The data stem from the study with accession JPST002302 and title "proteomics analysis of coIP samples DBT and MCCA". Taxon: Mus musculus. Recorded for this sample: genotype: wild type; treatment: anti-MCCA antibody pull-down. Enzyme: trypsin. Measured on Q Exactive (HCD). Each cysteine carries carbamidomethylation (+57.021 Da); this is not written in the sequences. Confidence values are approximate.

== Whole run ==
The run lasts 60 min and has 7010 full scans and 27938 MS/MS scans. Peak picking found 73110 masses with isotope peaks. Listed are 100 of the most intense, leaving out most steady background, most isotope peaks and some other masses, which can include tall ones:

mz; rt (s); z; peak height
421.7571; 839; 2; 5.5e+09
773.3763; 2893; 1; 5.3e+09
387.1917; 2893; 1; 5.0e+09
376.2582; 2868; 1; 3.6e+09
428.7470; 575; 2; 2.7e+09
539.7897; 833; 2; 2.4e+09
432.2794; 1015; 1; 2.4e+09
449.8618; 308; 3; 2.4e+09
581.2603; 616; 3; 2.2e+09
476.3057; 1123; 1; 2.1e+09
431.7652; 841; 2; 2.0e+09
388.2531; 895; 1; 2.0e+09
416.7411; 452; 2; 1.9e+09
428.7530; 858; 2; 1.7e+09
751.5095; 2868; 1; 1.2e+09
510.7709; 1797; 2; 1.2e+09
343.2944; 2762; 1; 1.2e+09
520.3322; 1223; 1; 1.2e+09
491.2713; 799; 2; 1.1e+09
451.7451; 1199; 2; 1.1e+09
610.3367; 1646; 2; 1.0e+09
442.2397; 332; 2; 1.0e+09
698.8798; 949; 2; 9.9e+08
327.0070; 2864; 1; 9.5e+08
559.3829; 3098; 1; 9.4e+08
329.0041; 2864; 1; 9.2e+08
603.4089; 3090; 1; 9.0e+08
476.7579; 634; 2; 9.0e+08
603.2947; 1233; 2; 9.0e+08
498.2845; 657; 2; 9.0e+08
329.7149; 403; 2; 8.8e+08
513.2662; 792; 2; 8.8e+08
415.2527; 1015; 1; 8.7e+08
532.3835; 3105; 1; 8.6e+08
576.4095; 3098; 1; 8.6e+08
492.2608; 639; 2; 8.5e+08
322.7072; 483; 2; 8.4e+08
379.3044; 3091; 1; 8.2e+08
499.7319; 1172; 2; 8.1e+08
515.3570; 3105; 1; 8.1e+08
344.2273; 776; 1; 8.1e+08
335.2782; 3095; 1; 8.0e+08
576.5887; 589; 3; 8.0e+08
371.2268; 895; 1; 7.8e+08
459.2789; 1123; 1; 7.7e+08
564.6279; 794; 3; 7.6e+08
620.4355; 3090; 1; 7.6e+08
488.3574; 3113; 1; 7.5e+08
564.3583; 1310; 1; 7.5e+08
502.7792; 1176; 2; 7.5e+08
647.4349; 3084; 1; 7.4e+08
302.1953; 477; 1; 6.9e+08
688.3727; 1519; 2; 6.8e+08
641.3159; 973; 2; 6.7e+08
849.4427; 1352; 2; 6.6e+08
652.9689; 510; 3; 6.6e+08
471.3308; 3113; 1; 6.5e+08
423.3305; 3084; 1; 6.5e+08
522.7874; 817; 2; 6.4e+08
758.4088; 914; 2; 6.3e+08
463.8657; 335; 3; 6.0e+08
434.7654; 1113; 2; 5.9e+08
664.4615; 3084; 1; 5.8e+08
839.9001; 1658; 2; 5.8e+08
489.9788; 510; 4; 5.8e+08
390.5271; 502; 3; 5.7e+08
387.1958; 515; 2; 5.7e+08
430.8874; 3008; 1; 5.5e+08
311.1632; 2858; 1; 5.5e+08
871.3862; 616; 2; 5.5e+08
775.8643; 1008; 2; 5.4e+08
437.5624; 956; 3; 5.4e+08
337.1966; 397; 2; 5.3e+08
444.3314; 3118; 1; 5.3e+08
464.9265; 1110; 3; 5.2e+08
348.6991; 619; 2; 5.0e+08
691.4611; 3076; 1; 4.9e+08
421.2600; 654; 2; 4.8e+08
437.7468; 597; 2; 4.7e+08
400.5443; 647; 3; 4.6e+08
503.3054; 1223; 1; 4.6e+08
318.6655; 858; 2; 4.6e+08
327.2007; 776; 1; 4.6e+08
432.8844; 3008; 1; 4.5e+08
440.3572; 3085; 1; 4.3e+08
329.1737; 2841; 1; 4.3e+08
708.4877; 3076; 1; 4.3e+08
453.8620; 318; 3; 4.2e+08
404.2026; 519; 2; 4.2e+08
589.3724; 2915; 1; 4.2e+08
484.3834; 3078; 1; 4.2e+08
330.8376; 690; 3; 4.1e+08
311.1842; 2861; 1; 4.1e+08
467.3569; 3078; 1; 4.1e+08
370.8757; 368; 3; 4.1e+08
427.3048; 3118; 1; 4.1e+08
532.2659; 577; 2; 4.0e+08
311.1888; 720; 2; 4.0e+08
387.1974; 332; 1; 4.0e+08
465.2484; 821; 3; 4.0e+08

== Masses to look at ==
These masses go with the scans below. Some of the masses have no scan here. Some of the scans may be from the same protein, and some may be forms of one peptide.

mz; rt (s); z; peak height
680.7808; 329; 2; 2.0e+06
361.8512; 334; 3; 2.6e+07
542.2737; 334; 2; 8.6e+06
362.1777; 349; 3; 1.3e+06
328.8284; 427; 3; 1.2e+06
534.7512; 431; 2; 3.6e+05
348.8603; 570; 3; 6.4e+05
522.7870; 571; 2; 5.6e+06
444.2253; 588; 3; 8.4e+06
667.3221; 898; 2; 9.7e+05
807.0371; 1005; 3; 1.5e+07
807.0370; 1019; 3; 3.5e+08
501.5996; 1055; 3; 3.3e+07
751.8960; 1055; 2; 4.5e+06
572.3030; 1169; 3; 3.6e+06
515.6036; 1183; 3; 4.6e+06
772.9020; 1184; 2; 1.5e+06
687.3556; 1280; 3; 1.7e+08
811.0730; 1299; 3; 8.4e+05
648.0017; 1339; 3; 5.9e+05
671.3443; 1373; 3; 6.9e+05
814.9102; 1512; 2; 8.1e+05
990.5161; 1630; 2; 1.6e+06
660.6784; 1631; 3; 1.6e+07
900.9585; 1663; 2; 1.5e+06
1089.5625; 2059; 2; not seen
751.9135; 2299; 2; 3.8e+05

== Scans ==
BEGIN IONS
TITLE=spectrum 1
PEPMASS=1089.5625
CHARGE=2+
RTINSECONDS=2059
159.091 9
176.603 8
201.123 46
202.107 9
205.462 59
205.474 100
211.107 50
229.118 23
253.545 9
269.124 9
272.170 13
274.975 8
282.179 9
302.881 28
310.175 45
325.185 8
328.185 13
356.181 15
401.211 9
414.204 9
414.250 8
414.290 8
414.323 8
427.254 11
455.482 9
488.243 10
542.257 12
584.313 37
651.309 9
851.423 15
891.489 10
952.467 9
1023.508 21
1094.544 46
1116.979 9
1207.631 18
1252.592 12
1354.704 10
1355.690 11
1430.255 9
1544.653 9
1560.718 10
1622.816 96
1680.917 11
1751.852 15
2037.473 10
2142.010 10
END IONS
First choice: (ac)-VSVVEPGNFIAATSLYSPER [85%]; or something else [15%]
From: D-beta-hydroxybutyrate dehydrogenase, mitochondrial (Bdh1, Q80XN0)
Peak annotations:
201.12  a2
211.11  b2-H2O
229.12  b2
269.12  int PGN
310.18  b3-H2O
328.19  b3
401.21  y3
427.25  b4
488.24  y4
651.31  y5
851.42  y7
952.47  y8
1023.51  y9
1094.54  y10
1207.63  y11
1354.70  y12
1622.82  y15
1751.85  y16

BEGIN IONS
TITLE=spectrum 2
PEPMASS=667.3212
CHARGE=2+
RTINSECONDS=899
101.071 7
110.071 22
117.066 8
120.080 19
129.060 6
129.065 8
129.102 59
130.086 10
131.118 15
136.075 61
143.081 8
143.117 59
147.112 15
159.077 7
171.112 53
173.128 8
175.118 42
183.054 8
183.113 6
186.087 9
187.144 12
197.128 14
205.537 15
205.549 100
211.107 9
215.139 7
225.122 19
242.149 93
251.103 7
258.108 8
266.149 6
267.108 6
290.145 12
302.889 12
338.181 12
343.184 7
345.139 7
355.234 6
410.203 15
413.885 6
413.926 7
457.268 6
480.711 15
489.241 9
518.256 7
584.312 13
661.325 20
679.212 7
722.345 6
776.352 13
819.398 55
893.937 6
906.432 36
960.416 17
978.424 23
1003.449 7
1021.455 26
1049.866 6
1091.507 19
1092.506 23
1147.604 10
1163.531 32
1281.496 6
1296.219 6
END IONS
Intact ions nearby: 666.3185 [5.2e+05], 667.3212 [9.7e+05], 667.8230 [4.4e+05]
First choice: AVAADSPGFVEDR [99%]
From: Complex I assembly factor TIMMDC1, mitochondrial (Timmdc1, Q8BUY5)
Peak annotations:
120.08  imm(F)
143.08  int AA
143.12  a2
171.11  b2
175.12  y1
242.15  b3
258.11  int AAD
290.15  y2
345.14  int AADS
410.20  y7²⁺
518.26  y4
722.35  y6
819.40  y7
906.43  y8
1003.45  y9-H2O
1021.46  y9
1163.53  y11

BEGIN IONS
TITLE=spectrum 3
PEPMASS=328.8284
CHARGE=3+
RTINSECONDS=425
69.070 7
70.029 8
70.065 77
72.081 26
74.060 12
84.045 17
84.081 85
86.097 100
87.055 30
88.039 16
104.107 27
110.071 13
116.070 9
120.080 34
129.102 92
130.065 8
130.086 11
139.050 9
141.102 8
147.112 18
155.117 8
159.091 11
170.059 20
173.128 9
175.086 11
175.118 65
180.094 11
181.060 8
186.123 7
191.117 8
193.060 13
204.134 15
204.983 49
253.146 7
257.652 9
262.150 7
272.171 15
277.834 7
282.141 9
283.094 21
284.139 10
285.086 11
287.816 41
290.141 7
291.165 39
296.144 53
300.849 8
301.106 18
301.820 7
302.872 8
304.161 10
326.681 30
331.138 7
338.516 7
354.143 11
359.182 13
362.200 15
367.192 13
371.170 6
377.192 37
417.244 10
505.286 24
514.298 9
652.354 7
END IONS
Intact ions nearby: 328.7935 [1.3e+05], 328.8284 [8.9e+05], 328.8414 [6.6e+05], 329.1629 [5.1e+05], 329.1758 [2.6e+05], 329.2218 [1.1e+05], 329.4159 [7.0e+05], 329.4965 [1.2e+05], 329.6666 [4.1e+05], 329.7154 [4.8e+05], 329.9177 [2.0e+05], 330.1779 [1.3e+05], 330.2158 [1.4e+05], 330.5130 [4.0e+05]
First choice: NM(ox)AFKW(ox)R [75%]; or something else [25%]
From: Cytochrome b-c1 complex subunit Rieske, mitochondrial (Uqcrfs1, Q9CR68), if the peptide is right
Peak annotations:
84.08  imm(K-NH3)
87.06  a1
120.08  imm(F)
159.09  imm(W)
175.12  y1
253.15  y3²⁺
326.68  y4²⁺
359.18  y2-H2O
362.20  y5²⁺
377.19  y2
505.29  y3
652.35  y4

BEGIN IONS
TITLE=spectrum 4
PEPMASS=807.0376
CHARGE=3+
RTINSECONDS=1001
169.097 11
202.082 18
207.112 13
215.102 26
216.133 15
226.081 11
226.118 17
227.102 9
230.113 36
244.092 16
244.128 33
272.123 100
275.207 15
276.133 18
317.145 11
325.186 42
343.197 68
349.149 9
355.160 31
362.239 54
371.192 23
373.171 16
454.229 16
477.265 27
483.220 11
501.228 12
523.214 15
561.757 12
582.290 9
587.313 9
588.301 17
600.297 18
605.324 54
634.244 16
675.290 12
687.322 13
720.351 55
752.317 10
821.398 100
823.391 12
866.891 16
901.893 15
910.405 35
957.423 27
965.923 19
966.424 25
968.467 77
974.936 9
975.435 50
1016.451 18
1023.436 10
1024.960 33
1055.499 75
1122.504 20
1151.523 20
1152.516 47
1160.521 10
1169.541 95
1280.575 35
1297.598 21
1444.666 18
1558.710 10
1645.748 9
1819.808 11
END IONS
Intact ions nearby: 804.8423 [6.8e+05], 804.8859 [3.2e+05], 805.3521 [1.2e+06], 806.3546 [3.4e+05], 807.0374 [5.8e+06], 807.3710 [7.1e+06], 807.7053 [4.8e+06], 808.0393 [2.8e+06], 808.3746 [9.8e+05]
First choice: unidentified

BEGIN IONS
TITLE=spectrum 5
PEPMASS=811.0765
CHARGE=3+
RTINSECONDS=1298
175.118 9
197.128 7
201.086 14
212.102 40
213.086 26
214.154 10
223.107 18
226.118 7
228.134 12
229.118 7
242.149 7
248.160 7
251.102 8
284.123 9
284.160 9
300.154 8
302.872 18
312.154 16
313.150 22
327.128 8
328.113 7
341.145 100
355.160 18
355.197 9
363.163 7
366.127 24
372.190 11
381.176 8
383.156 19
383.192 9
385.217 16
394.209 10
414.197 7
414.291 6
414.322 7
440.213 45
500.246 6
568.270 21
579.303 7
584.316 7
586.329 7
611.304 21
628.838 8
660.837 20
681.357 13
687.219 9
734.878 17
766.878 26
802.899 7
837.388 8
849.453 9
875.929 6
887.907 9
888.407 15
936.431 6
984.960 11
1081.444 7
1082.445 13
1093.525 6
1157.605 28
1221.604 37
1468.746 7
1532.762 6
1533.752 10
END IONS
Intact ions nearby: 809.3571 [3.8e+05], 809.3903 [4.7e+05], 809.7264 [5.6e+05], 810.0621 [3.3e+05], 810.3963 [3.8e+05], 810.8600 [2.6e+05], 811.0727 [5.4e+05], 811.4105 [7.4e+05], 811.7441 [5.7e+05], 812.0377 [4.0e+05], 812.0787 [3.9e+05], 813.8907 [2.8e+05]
First choice: (+26)-GGAEVQIFAPDVPQM(ox)HVIDHTK [90%]
From: Glutamine amidotransferase-like class 1 domain-containing protein 3, mitochondrial (Gatd3, Q9D172)
Peak annotations:
197.13  int VP
201.09  int AE
212.10  b3
213.09  int PD
214.15  int QI-CO
226.12  int PQ
228.13  int VQ
229.12  int EV
242.15  int QI
248.16  y2
284.12  int APD
300.15  int AEV
312.15  int PDV
313.15  a4
341.15  b4
383.19  int APDV
385.22  y3
440.21  b5
500.25  y4
568.27  b6
579.30  y10-CH4SO²⁺
611.30  y10²⁺
628.84  y11-CH4SO²⁺
660.84  y11²⁺
681.36  b7
734.88  y13-CH4SO²⁺
766.88  y13²⁺
849.45  y7
875.93  y15²⁺
1093.53  b11-H2O
1157.61  y10-CH4SO
1221.60  y10
1468.75  y13-CH4SO
1532.76  y13

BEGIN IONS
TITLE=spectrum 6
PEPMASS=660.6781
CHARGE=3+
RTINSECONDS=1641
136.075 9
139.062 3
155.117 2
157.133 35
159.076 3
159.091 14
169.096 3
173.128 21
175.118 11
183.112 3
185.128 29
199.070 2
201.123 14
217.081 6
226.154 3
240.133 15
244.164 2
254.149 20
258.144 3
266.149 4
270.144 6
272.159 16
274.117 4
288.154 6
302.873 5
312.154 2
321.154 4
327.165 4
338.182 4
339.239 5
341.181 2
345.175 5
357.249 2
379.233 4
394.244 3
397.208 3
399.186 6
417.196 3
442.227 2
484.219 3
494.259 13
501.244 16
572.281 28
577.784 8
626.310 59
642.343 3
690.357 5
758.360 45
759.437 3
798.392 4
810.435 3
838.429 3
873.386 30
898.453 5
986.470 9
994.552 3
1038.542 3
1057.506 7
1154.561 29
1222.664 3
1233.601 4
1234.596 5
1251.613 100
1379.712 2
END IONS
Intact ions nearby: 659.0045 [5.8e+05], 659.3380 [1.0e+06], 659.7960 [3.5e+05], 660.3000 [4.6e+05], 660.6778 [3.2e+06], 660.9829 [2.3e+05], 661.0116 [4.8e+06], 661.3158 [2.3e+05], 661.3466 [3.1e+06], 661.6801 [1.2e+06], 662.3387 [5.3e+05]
First choice: LASLSEKPPAIDWAYYR [99%]
From: ATP synthase peripheral stalk subunit d, mitochondrial (Atp5pd, Q9DCX2)
Peak annotations:
136.08  imm(Y)
157.13  a2
159.08  int AS
159.09  imm(W)
169.10  int PA
173.13  int SL-CO
175.12  y1
183.11  int SL-H2O
185.13  b2
199.07  int SE-H2O
201.12  int SL
217.08  int SE
226.15  int KP
240.13  int EK-H2O
244.16  a3
254.15  b3-H2O
258.14  int EK
266.15  int PPA
270.14  int SLS-H2O
272.16  b3
288.15  int SLS
321.15  y2-NH3
327.17  int SEK-H2O
338.18  y2
345.18  int SEK
379.23  int PPAI
394.24  int KPPA
397.21  int PAID
417.20  int SLSE
442.23  int SEKP
484.22  y3-NH3
494.26  int PPAID
501.24  y3
572.28  y4
577.78  y9²⁺
626.31  y10²⁺
690.36  y11²⁺
758.36  y5
798.39  y13²⁺
873.39  y6
898.45  y15²⁺
986.47  y7
994.55  b10
1057.51  y8
1154.56  y9
1222.66  b12
1233.60  y10-H2O
1234.60  y10-NH3
1251.61  y10
1379.71  y11

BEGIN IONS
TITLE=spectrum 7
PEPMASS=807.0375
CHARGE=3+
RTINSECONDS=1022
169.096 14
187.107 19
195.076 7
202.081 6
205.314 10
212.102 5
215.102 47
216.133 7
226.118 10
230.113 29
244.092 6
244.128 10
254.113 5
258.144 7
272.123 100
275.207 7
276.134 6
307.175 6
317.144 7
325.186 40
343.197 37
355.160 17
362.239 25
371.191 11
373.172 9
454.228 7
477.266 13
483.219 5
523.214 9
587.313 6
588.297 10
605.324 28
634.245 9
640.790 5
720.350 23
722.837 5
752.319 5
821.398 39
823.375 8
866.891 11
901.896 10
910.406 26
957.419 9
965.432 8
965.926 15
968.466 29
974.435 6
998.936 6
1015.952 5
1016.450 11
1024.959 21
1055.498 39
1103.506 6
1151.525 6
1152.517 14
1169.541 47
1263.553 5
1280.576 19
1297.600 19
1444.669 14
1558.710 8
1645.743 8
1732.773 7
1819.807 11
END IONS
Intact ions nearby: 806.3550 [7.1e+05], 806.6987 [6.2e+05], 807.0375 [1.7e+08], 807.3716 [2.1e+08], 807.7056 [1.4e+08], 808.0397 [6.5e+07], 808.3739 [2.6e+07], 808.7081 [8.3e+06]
First choice: no peptide assigned

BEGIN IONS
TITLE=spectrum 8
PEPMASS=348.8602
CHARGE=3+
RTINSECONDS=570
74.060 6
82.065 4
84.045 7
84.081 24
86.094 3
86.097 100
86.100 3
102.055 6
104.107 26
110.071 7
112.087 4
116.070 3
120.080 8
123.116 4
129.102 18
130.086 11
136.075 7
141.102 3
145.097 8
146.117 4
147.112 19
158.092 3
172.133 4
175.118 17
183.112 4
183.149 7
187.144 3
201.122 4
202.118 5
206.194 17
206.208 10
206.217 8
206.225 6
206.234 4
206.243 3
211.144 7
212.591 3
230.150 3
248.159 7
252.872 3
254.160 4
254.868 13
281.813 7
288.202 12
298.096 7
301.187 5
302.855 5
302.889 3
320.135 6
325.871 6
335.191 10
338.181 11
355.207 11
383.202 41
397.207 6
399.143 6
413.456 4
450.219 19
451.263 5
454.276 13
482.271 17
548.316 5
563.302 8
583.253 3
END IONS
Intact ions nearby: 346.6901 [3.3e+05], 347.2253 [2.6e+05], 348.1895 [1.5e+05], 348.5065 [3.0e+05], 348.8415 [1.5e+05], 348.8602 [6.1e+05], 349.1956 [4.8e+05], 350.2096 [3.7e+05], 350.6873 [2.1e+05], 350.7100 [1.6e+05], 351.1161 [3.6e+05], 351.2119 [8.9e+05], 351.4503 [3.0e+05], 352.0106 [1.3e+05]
First choice: (+26)-RAEVLDSTK [85%]; or something else [15%]
From: Cytochrome b-c1 complex subunit Rieske, mitochondrial (Uqcrfs1, Q9CR68)
Peak annotations:
74.06  y1²⁺
84.05  imm(E-H2O)
84.08  imm(K-NH3)
86.10  imm(L/I)
102.06  imm(E)
112.09  imm(R-NH3)
116.07  y2-NH3²⁺
129.10  y1-H2O
130.09  y1-NH3
147.11  y1
230.15  y2-H2O
248.16  y2
254.16  b2
335.19  y3
355.21  a3
383.20  b3
450.22  y4
454.28  a4
482.27  b4
563.30  y5

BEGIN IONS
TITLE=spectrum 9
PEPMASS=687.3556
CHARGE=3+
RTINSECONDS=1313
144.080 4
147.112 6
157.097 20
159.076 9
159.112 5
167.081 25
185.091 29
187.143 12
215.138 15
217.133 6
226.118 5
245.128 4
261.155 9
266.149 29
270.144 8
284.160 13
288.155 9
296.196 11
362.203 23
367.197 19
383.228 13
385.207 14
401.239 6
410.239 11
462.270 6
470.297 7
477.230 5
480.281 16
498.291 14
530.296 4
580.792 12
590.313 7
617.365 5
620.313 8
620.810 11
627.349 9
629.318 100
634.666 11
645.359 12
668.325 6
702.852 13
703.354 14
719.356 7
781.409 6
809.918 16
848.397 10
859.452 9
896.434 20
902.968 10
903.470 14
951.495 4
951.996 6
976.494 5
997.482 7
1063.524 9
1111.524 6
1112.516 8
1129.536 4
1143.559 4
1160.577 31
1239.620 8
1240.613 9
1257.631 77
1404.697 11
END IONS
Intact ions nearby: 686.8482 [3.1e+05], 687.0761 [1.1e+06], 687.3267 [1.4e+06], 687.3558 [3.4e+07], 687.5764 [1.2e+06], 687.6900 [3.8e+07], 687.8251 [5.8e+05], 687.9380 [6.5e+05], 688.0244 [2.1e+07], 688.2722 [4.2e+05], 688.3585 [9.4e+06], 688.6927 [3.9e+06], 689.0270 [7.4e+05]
First choice: PSSAVPPPAGSVKTSPGSPSPR [50%]; or something else [50%]
From: LIM domain only 7 (Lmo7, A0AAQ4VMW3), if the peptide is right
Peak annotations:
157.10  a2
167.08  b2-H2O
185.09  b2
620.31  y13-NH3²⁺
620.81  y13-NH3²⁺ isotope
809.92  y17²⁺
859.45  y18²⁺
1239.62  y13-NH3
1240.61  y13-NH3 isotope

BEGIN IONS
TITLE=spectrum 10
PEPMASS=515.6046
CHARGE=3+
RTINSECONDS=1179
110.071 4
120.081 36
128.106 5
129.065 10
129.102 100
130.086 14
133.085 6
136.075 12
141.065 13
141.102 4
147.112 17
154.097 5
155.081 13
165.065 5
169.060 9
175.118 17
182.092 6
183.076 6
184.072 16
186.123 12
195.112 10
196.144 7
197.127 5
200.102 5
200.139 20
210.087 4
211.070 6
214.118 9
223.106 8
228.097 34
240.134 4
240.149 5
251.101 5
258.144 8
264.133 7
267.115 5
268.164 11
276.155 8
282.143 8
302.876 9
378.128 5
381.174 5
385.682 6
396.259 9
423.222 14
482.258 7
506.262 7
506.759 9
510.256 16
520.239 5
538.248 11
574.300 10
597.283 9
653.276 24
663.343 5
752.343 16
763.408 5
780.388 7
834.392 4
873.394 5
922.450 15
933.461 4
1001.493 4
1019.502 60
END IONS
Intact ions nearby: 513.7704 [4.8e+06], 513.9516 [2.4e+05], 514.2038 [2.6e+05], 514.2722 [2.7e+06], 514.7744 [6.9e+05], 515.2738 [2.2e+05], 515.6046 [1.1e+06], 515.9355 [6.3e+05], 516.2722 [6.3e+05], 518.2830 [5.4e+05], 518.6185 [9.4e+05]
First choice: (ac)-ANVAKPGLVDDFEK [85%]; or something else [15%]
From: ATP synthase peripheral stalk subunit d, mitochondrial (Atp5pd, Q9DCX2)
Peak annotations:
120.08  imm(F)
129.10  y1-H2O
130.09  y1-NH3
147.11  y1
155.08  int PG
186.12  int NV-CO
200.10  a2
200.14  int AK
210.09  b2-H2O
211.07  b2-NH3
214.12  int NV
228.10  b2
258.14  y2-H2O
268.16  int PGL
276.16  y2
378.13  int DDF
381.17  b4-NH3
396.26  int VAKP
423.22  y3
482.26  int PGLVD
510.26  y9²⁺
520.24  y4-H2O
538.25  y4
574.30  y10²⁺
597.28  int PGLVDD
653.28  y5
663.34  b7-NH3
752.34  y6
922.45  y8
1001.49  y9-H2O
1019.50  y9

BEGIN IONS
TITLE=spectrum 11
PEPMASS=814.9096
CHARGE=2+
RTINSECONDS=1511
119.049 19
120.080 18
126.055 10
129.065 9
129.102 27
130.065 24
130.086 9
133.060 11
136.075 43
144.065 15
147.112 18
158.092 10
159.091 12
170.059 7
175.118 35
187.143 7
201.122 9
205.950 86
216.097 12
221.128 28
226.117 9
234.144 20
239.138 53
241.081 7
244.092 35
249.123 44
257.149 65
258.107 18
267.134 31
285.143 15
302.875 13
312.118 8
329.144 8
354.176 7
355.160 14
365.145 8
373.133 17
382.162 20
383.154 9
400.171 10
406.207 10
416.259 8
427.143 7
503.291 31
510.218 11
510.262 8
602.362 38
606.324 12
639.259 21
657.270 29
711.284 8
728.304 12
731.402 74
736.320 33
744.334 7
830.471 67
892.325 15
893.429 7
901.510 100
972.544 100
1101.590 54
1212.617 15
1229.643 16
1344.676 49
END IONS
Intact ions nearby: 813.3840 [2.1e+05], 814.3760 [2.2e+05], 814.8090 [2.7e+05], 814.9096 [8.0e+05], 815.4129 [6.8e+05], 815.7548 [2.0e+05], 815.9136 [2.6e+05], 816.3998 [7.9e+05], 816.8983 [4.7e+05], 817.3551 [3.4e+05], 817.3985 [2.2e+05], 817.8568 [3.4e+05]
First choice: (ac)-EIDQEAAVEVSQLR [40%]; or something else [60%]
From: Cytochrome b-c1 complex subunit Rieske, mitochondrial (Uqcrfs1, Q9CR68), if the peptide is right
Peak annotations:
144.07  a1
158.09  y1-NH3
175.12  y1
216.10  int SQ
244.09  int DQ
257.15  a2
258.11  int QE
267.13  b2-H2O
285.14  b2
329.14  int QEA
373.13  int DQE
382.16  b3-H2O
400.17  b3
416.26  y3
503.29  y4
510.22  b4-H2O
602.36  y5
606.32  y11-H2O²⁺
639.26  b5-H2O
657.27  b5
711.28  b6-NH3
728.30  b6
731.40  y6
830.47  y7
901.51  y8
972.54  y9
1101.59  y10
1212.62  y11-NH3
1229.64  y11
1344.68  y12

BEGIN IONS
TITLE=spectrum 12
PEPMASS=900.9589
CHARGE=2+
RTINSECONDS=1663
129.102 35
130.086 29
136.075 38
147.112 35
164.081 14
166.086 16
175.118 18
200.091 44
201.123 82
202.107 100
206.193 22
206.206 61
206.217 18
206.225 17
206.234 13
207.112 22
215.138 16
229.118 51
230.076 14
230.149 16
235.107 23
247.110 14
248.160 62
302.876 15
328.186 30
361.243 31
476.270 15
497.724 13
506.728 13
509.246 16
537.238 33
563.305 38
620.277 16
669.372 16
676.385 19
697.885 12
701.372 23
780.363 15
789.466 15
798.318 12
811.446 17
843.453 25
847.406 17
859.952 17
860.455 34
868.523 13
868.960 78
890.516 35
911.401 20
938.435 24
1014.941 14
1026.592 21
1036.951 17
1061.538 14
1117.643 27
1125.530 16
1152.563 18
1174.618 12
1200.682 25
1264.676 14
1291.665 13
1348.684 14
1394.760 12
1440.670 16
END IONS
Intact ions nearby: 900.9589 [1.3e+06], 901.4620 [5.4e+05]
First choice: N(deam)GGLGHM(ox)NITLLSDITK [98%]
From: Thioredoxin-dependent peroxide reductase, mitochondrial (Prdx3, P20108)
Peak annotations:
129.10  y1-H2O
130.09  y1-NH3
147.11  y1
230.08  b3
230.15  y2-H2O
248.16  y2
361.24  y3
476.27  y4
497.72  b10-H2O²⁺
506.73  b10²⁺
509.25  a6
537.24  b6
563.31  y5
620.28  b7-CH4SO
669.37  y12-CH4SO²⁺
676.39  y6
701.37  y12²⁺
789.47  y7
798.32  b8
811.45  y16-CH4SO²⁺
843.45  y16²⁺
847.41  b9-CH4SO
868.96  parent-CH4SO²⁺
890.52  y8
911.40  b9
1061.54  b11-CH4SO
1117.64  y10
1125.53  b11
1174.62  b12-CH4SO
1200.68  y11-CH4SO
1264.68  y11
1394.76  y13-CH4SO
1440.67  b14

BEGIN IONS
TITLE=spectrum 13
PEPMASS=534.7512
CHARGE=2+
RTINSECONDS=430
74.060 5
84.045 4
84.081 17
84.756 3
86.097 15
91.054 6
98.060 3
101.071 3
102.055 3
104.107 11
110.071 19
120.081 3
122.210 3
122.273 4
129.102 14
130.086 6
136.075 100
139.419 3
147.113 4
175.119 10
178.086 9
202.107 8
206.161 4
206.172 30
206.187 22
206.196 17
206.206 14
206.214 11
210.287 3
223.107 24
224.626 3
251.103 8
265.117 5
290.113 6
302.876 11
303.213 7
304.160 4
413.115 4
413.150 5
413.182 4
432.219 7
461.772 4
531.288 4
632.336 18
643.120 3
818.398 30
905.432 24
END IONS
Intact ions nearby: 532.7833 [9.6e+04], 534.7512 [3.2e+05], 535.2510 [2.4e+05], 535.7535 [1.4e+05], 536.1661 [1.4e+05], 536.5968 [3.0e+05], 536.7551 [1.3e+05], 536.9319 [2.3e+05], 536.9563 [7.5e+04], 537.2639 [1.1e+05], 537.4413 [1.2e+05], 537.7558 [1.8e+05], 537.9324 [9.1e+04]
First choice: YSGETVQER [99%]
From: Complex I assembly factor TIMMDC1, mitochondrial (Timmdc1, Q8BUY5)
Peak annotations:
74.06  imm(T)
84.05  imm(E-H2O)
101.07  imm(Q)
102.06  imm(E)
136.08  imm(Y)
175.12  y1
223.11  a2
251.10  b2
290.11  b3-H2O
304.16  y2
432.22  y3
531.29  y4
632.34  y5
818.40  y7
905.43  y8

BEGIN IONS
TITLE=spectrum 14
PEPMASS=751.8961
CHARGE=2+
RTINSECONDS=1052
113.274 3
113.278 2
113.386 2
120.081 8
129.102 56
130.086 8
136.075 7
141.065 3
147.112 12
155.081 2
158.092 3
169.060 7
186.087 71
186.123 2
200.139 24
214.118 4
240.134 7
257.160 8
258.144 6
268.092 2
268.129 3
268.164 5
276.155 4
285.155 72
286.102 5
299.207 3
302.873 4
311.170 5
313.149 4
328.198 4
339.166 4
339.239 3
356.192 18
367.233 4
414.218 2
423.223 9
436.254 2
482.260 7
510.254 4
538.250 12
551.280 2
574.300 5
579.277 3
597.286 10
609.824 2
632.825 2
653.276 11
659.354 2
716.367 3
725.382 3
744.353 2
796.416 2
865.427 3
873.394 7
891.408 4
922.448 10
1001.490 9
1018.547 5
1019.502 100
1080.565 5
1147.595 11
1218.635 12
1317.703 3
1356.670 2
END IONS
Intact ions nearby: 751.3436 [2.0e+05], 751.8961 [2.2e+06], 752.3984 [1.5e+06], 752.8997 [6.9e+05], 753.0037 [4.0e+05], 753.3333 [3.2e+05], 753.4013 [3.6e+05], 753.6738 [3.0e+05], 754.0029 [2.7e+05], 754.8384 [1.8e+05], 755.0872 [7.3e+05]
Compared with scan 10, the neutral mass is about 42.01 Da lighter. Recurring here: that scan's y2, y3, y4, y5, y8, y9, y9²⁺ and y10²⁺. Moved by the same mass: scan 10's b2 to 186.09.
First choice: ANVAKPGLVDDFEK [99%]
From: ATP synthase peripheral stalk subunit d, mitochondrial (Atp5pd, Q9DCX2)
Peak annotations:
120.08  imm(F)
129.10  y1-H2O
130.09  y1-NH3
147.11  y1
155.08  int PG
158.09  a2
169.06  b2-NH3
186.09  b2
186.12  int NV-CO
200.14  int AK
214.12  int NV
257.16  a3
258.14  y2-H2O
268.13  b3-NH3
268.16  int PGL
276.16  y2
285.16  b3
299.21  int VAK
311.17  b7-NH3²⁺
328.20  a4
339.17  b4-NH3
356.19  b4
367.23  int PGLV
423.22  y3
482.26  int PGLVD
510.25  y9²⁺
538.25  y4
574.30  y10²⁺
597.29  int PGLVDD
609.82  y11²⁺
653.28  y5
659.35  y12²⁺
865.43  y7
922.45  y8
1001.49  y9-H2O
1019.50  y9
1080.57  b11
1147.60  y10
1218.64  y11
1317.70  y12
1356.67  b13

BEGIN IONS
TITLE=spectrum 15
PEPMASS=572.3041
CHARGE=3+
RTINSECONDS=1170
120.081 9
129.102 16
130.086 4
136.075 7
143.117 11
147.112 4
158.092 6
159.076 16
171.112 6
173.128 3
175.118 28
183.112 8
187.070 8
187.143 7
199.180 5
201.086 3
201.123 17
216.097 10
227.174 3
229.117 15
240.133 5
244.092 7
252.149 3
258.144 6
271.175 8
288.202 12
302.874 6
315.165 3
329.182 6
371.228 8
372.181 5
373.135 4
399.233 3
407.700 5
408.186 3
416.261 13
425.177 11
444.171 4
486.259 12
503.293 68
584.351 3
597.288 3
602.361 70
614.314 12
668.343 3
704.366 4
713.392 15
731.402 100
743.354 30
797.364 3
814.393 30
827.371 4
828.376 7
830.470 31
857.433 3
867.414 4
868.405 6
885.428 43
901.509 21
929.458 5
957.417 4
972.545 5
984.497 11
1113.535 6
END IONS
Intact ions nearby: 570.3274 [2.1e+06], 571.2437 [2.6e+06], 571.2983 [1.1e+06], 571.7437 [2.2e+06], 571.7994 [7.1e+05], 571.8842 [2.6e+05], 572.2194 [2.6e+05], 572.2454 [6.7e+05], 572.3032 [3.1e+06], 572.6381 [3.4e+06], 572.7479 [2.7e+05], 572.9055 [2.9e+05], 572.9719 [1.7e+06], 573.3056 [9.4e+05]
First choice: KEIDQEAAVEVSQLR [99%]
From: Cytochrome b-c1 complex subunit Rieske, mitochondrial (Uqcrfs1, Q9CR68)
Peak annotations:
143.12  int AV-CO
158.09  y1-NH3
171.11  int AV
175.12  y1
201.09  int EA
201.12  int ID-CO
216.10  int SQ
229.12  int ID
240.13  b2-H2O
244.09  int DQ
252.15  y4²⁺
258.14  b2
271.18  y2-NH3
288.20  y2
315.17  int VSQ
329.18  int SQL
371.23  b3
372.18  b6²⁺
373.14  int DQE
399.23  y3-NH3
407.70  b7²⁺
416.26  y3
444.17  int DQEA
486.26  b4
503.29  y4
584.35  y5-H2O
597.29  b5-NH3
602.36  y5
614.31  b5
713.39  y6-H2O
731.40  y6
743.35  b6
797.36  b7-NH3
814.39  b7
830.47  y7
857.43  a8
867.41  b8-H2O
868.41  b8-NH3
885.43  b8
901.51  y8
972.55  y9
984.50  b9
1113.54  b10

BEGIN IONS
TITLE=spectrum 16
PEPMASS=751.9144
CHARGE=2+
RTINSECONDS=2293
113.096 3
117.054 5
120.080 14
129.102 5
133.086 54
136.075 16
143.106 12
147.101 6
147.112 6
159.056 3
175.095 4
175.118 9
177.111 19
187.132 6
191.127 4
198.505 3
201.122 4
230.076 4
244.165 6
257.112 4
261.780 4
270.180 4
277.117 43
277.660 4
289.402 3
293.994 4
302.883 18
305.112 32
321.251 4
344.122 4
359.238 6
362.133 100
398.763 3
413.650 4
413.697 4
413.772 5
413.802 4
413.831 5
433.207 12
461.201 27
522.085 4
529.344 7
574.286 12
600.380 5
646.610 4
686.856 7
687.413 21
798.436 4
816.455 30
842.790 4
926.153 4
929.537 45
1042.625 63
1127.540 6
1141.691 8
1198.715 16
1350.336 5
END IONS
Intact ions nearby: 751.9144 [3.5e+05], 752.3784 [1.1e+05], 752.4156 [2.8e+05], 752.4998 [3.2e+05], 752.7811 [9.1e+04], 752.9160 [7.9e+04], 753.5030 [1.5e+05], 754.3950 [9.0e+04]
First choice: (+26)-DYGVLLESAGIALR [80%]; or something else [20%]
From: Thioredoxin-dependent peroxide reductase, mitochondrial (Prdx3, P20108), if the peptide is right
Peak annotations:
136.08  imm(Y)
175.12  y1
270.18  int GVL
277.12  a2
305.11  b2
344.12  b3-H2O
359.24  y3
362.13  b3
433.21  a4
461.20  b4
529.34  y5
574.29  b5
600.38  y6
687.41  y7
816.46  y8
929.54  y9
1042.63  y10
1141.69  y11
1198.72  y12

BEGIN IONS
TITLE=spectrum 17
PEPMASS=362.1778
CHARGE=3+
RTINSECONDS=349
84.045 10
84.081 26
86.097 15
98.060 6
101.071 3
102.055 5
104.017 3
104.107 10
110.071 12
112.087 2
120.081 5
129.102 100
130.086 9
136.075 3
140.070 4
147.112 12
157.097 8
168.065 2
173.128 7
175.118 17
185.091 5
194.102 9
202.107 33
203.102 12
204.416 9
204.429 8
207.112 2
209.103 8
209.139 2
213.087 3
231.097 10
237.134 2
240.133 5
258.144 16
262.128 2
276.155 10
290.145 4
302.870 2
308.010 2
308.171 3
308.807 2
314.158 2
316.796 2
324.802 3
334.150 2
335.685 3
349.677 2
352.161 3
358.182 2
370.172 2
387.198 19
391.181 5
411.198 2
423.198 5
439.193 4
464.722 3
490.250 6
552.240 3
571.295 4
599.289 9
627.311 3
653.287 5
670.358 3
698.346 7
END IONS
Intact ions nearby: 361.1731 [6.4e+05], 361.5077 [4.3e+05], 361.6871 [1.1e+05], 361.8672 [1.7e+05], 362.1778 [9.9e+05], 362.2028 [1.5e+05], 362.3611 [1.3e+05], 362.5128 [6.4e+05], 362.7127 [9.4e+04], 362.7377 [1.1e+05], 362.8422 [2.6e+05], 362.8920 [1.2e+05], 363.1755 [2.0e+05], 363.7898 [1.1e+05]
First choice: GVTEAHVDQ(deam)K [90%]
From: Glutamine amidotransferase-like class 1 domain-containing protein 3, mitochondrial (Gatd3, Q9D172)
Peak annotations:
84.05  imm(E-H2O)
84.08  imm(K-NH3)
102.06  imm(E)
110.07  imm(H)
129.10  a2
130.09  y1-NH3
147.11  y1
157.10  b2
240.13  b3-H2O
258.14  b3
276.16  y2
308.17  int AHV
314.16  y5²⁺
349.68  y6²⁺
352.16  int HVD
391.18  y3
423.20  int AHVD
439.19  int TEAH
464.72  y8²⁺
490.25  y4
627.31  y5
698.35  y6

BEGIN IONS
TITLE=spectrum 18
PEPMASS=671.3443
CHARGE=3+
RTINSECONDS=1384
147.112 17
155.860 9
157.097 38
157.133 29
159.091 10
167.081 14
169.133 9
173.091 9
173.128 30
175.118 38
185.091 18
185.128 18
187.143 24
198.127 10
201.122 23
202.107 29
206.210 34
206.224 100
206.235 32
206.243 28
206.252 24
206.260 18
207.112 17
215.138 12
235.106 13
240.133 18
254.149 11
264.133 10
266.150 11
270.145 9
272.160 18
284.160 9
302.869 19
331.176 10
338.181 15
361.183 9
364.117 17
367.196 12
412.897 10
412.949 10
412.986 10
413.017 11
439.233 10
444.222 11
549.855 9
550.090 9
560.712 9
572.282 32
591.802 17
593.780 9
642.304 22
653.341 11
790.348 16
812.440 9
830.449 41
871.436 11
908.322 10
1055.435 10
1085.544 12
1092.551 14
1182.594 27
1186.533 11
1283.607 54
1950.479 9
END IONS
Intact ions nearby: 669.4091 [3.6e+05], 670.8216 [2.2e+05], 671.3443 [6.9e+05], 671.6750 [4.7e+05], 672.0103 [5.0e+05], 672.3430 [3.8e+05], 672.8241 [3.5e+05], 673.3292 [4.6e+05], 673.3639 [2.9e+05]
Against scan 6, this peptide measures about 32.00 Da heavier. Recurring here: that scan's b2, b3, y1, y2 and y4. Shifted by that mass, divided by the ion's charge: that scan's y5 to 790.35, y9²⁺ to 593.78, y10 to 1283.61, y10²⁺ to 642.30.
First choice: LASLSEKPPAIDW(diox)AYYR [90%]
From: ATP synthase peripheral stalk subunit d, mitochondrial (Atp5pd, Q9DCX2)
Peak annotations:
157.13  a2
159.09  imm(W)
175.12  y1
185.13  b2
254.15  b3-H2O
266.15  int PPA
272.16  b3
338.18  y2
572.28  y4
593.78  y9²⁺
642.30  y10²⁺
790.35  y5
1283.61  y10

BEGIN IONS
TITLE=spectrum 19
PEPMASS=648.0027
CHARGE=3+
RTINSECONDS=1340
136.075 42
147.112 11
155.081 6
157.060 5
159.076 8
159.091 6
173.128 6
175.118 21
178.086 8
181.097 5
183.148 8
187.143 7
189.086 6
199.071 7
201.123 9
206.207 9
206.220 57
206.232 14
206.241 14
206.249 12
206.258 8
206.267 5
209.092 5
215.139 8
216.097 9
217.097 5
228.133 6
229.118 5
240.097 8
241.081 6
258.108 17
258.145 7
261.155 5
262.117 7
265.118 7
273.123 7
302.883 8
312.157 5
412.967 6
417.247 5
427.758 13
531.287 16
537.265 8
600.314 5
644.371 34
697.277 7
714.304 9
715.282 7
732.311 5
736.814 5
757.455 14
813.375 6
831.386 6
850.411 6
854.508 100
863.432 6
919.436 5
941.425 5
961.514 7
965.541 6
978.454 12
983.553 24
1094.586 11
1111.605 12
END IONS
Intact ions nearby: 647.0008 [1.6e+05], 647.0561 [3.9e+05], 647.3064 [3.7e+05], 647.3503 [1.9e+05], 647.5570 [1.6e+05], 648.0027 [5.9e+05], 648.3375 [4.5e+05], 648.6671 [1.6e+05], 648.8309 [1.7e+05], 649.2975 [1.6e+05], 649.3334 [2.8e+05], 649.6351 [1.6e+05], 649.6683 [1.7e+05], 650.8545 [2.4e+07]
First choice: QKN(deam)GDTSVQEPLLNLER [55%]; or Q(deam)KNGDTSVQEPLLNLER [40%]
These differ only in where the modification sits.
From: Small ribosomal subunit protein mS34 (Mrps34, Q9JIK9)
Peak annotations, taking the likeliest candidate:
175.12  y1
178.09  b3-NH3²⁺
189.09  int TS
228.13  int VQ
240.10  int QE-H2O
258.11  int QE
417.25  y3
427.76  y7²⁺
531.29  y4
644.37  y5
714.30  b7-H2O
715.28  b7-NH3
732.31  b7
757.46  y6
813.38  b8-H2O
831.39  b8
854.51  y7
941.43  b9-H2O
965.54  y8-H2O
983.55  y8
1094.59  y9-NH3
1111.61  y9

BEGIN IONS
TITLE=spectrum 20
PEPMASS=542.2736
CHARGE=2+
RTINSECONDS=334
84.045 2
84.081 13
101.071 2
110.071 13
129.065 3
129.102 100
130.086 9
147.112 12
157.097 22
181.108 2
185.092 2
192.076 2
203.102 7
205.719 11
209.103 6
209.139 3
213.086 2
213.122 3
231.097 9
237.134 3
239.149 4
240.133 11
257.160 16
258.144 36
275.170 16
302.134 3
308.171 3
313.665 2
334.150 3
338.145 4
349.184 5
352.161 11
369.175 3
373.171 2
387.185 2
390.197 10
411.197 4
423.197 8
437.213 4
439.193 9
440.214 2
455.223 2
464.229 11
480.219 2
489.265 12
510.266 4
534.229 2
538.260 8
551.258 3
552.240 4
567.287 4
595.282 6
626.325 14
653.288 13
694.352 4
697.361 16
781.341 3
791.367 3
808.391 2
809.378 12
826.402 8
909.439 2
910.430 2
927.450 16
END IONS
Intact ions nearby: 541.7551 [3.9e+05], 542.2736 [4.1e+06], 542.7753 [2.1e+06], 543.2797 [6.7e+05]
Against scan 17, this peptide measures about 0.98 Da lighter. Shared peaks include that scan's b2, b3 and y1. Shifted by that mass, divided by the ion's charge: that scan's y2 to 275.17, y3 to 390.20, y4 to 489.27, y5 to 626.33, y5²⁺ to 313.67.
First choice: GVTEAHVDQK [99%]
From: Glutamine amidotransferase-like class 1 domain-containing protein 3, mitochondrial (Gatd3, Q9D172)
Peak annotations:
84.05  imm(E-H2O)
84.08  imm(K-NH3)
101.07  imm(Q)
110.07  imm(H)
129.10  a2
130.09  y1-NH3
147.11  y1
157.10  b2
181.11  int AH-CO
203.10  int TE-CO
209.10  int AH
209.14  int HV-CO
213.09  int TE-H2O
231.10  int TE
237.13  int HV
240.13  b3-H2O
257.16  y2-H2O
258.14  b3
275.17  y2
302.13  int TEA
308.17  int AHV
313.67  y5²⁺
338.15  int EAH
349.18  y6²⁺
352.16  int HVD
369.18  b4-H2O
373.17  y3-NH3
387.19  b4
390.20  y3
423.20  int AHVD
437.21  int EAHV
439.19  int TEAH
440.21  b5-H2O
455.22  y8-H2O²⁺
464.23  y8²⁺
480.22  int HVDQ
489.27  y4
567.29  a6
595.28  b6
626.33  y5
694.35  b7
697.36  y6
791.37  b8-H2O
808.39  y7-H2O
809.38  b8
826.40  y7
909.44  y8-H2O
910.43  y8-NH3
927.45  y8

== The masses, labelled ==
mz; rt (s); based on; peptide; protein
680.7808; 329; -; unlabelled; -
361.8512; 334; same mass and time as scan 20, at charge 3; GVTEAHVDQK; Gatd3
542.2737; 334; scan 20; GVTEAHVDQK; Gatd3
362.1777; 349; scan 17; GVTEAHVDQ(deam)K; Gatd3
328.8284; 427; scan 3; NM(ox)AFKW(ox)R (uncertain); Uqcrfs1, if the peptide is right
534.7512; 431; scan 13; YSGETVQER; Timmdc1
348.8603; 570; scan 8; (+26)-RAEVLDSTK; Uqcrfs1
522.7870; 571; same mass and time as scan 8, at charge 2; (+26)-RAEVLDSTK; Uqcrfs1
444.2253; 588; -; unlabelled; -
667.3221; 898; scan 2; AVAADSPGFVEDR; Timmdc1
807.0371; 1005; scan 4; unlabelled; -
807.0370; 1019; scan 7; unlabelled; -
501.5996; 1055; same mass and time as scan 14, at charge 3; ANVAKPGLVDDFEK; Atp5pd
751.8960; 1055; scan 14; ANVAKPGLVDDFEK; Atp5pd
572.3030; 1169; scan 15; KEIDQEAAVEVSQLR; Uqcrfs1
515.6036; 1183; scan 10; (ac)-ANVAKPGLVDDFEK; Atp5pd
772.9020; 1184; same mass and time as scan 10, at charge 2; (ac)-ANVAKPGLVDDFEK; Atp5pd
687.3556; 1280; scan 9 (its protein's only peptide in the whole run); PSSAVPPPAGSVKTSPGSPSPR (uncertain); Lmo7, if the peptide is right (rests on one peptide)
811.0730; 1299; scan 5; (+26)-GGAEVQIFAPDVPQM(ox)HVIDHTK; Gatd3
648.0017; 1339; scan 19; QKN(deam)GDTSVQEPLLNLER (site uncertain); Mrps34
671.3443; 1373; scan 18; LASLSEKPPAIDW(diox)AYYR; Atp5pd
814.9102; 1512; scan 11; (ac)-EIDQEAAVEVSQLR (only a guess); Uqcrfs1, if the peptide is right
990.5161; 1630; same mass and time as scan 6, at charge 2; LASLSEKPPAIDWAYYR; Atp5pd
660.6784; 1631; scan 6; LASLSEKPPAIDWAYYR; Atp5pd
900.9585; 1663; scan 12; N(deam)GGLGHM(ox)NITLLSDITK; Prdx3
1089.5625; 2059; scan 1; (ac)-VSVVEPGNFIAATSLYSPER; Bdh1
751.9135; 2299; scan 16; (+26)-DYGVLLESAGIALR (uncertain); Prdx3, if the peptide is right

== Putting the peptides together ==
- Scans 2 and 13: 2 peptides of Complex I assembly factor TIMMDC1, mitochondrial (Timmdc1, Q8BUY5). These scans cover residues 27-39 and 212-220 of its 285 residues.
- Scans 5, 17 and 20: 2 peptides of Glutamine amidotransferase-like class 1 domain-containing protein 3, mitochondrial (Gatd3, Q9D172). These scans cover residues 71-92 and 222-231 of its 266 residues.
- Scans 6, 10, 14 and 18: 2 peptides of ATP synthase peripheral stalk subunit d, mitochondrial (Atp5pd, Q9DCX2). These scans cover residues 42-72 of its 161 residues.
- Scans 8 and 15: 2 peptides of Cytochrome b-c1 complex subunit Rieske, mitochondrial (Uqcrfs1, Q9CR68). These scans cover residues 93-101 and 182-196 of its 274 residues. Scans 3 and 11 may belong here too.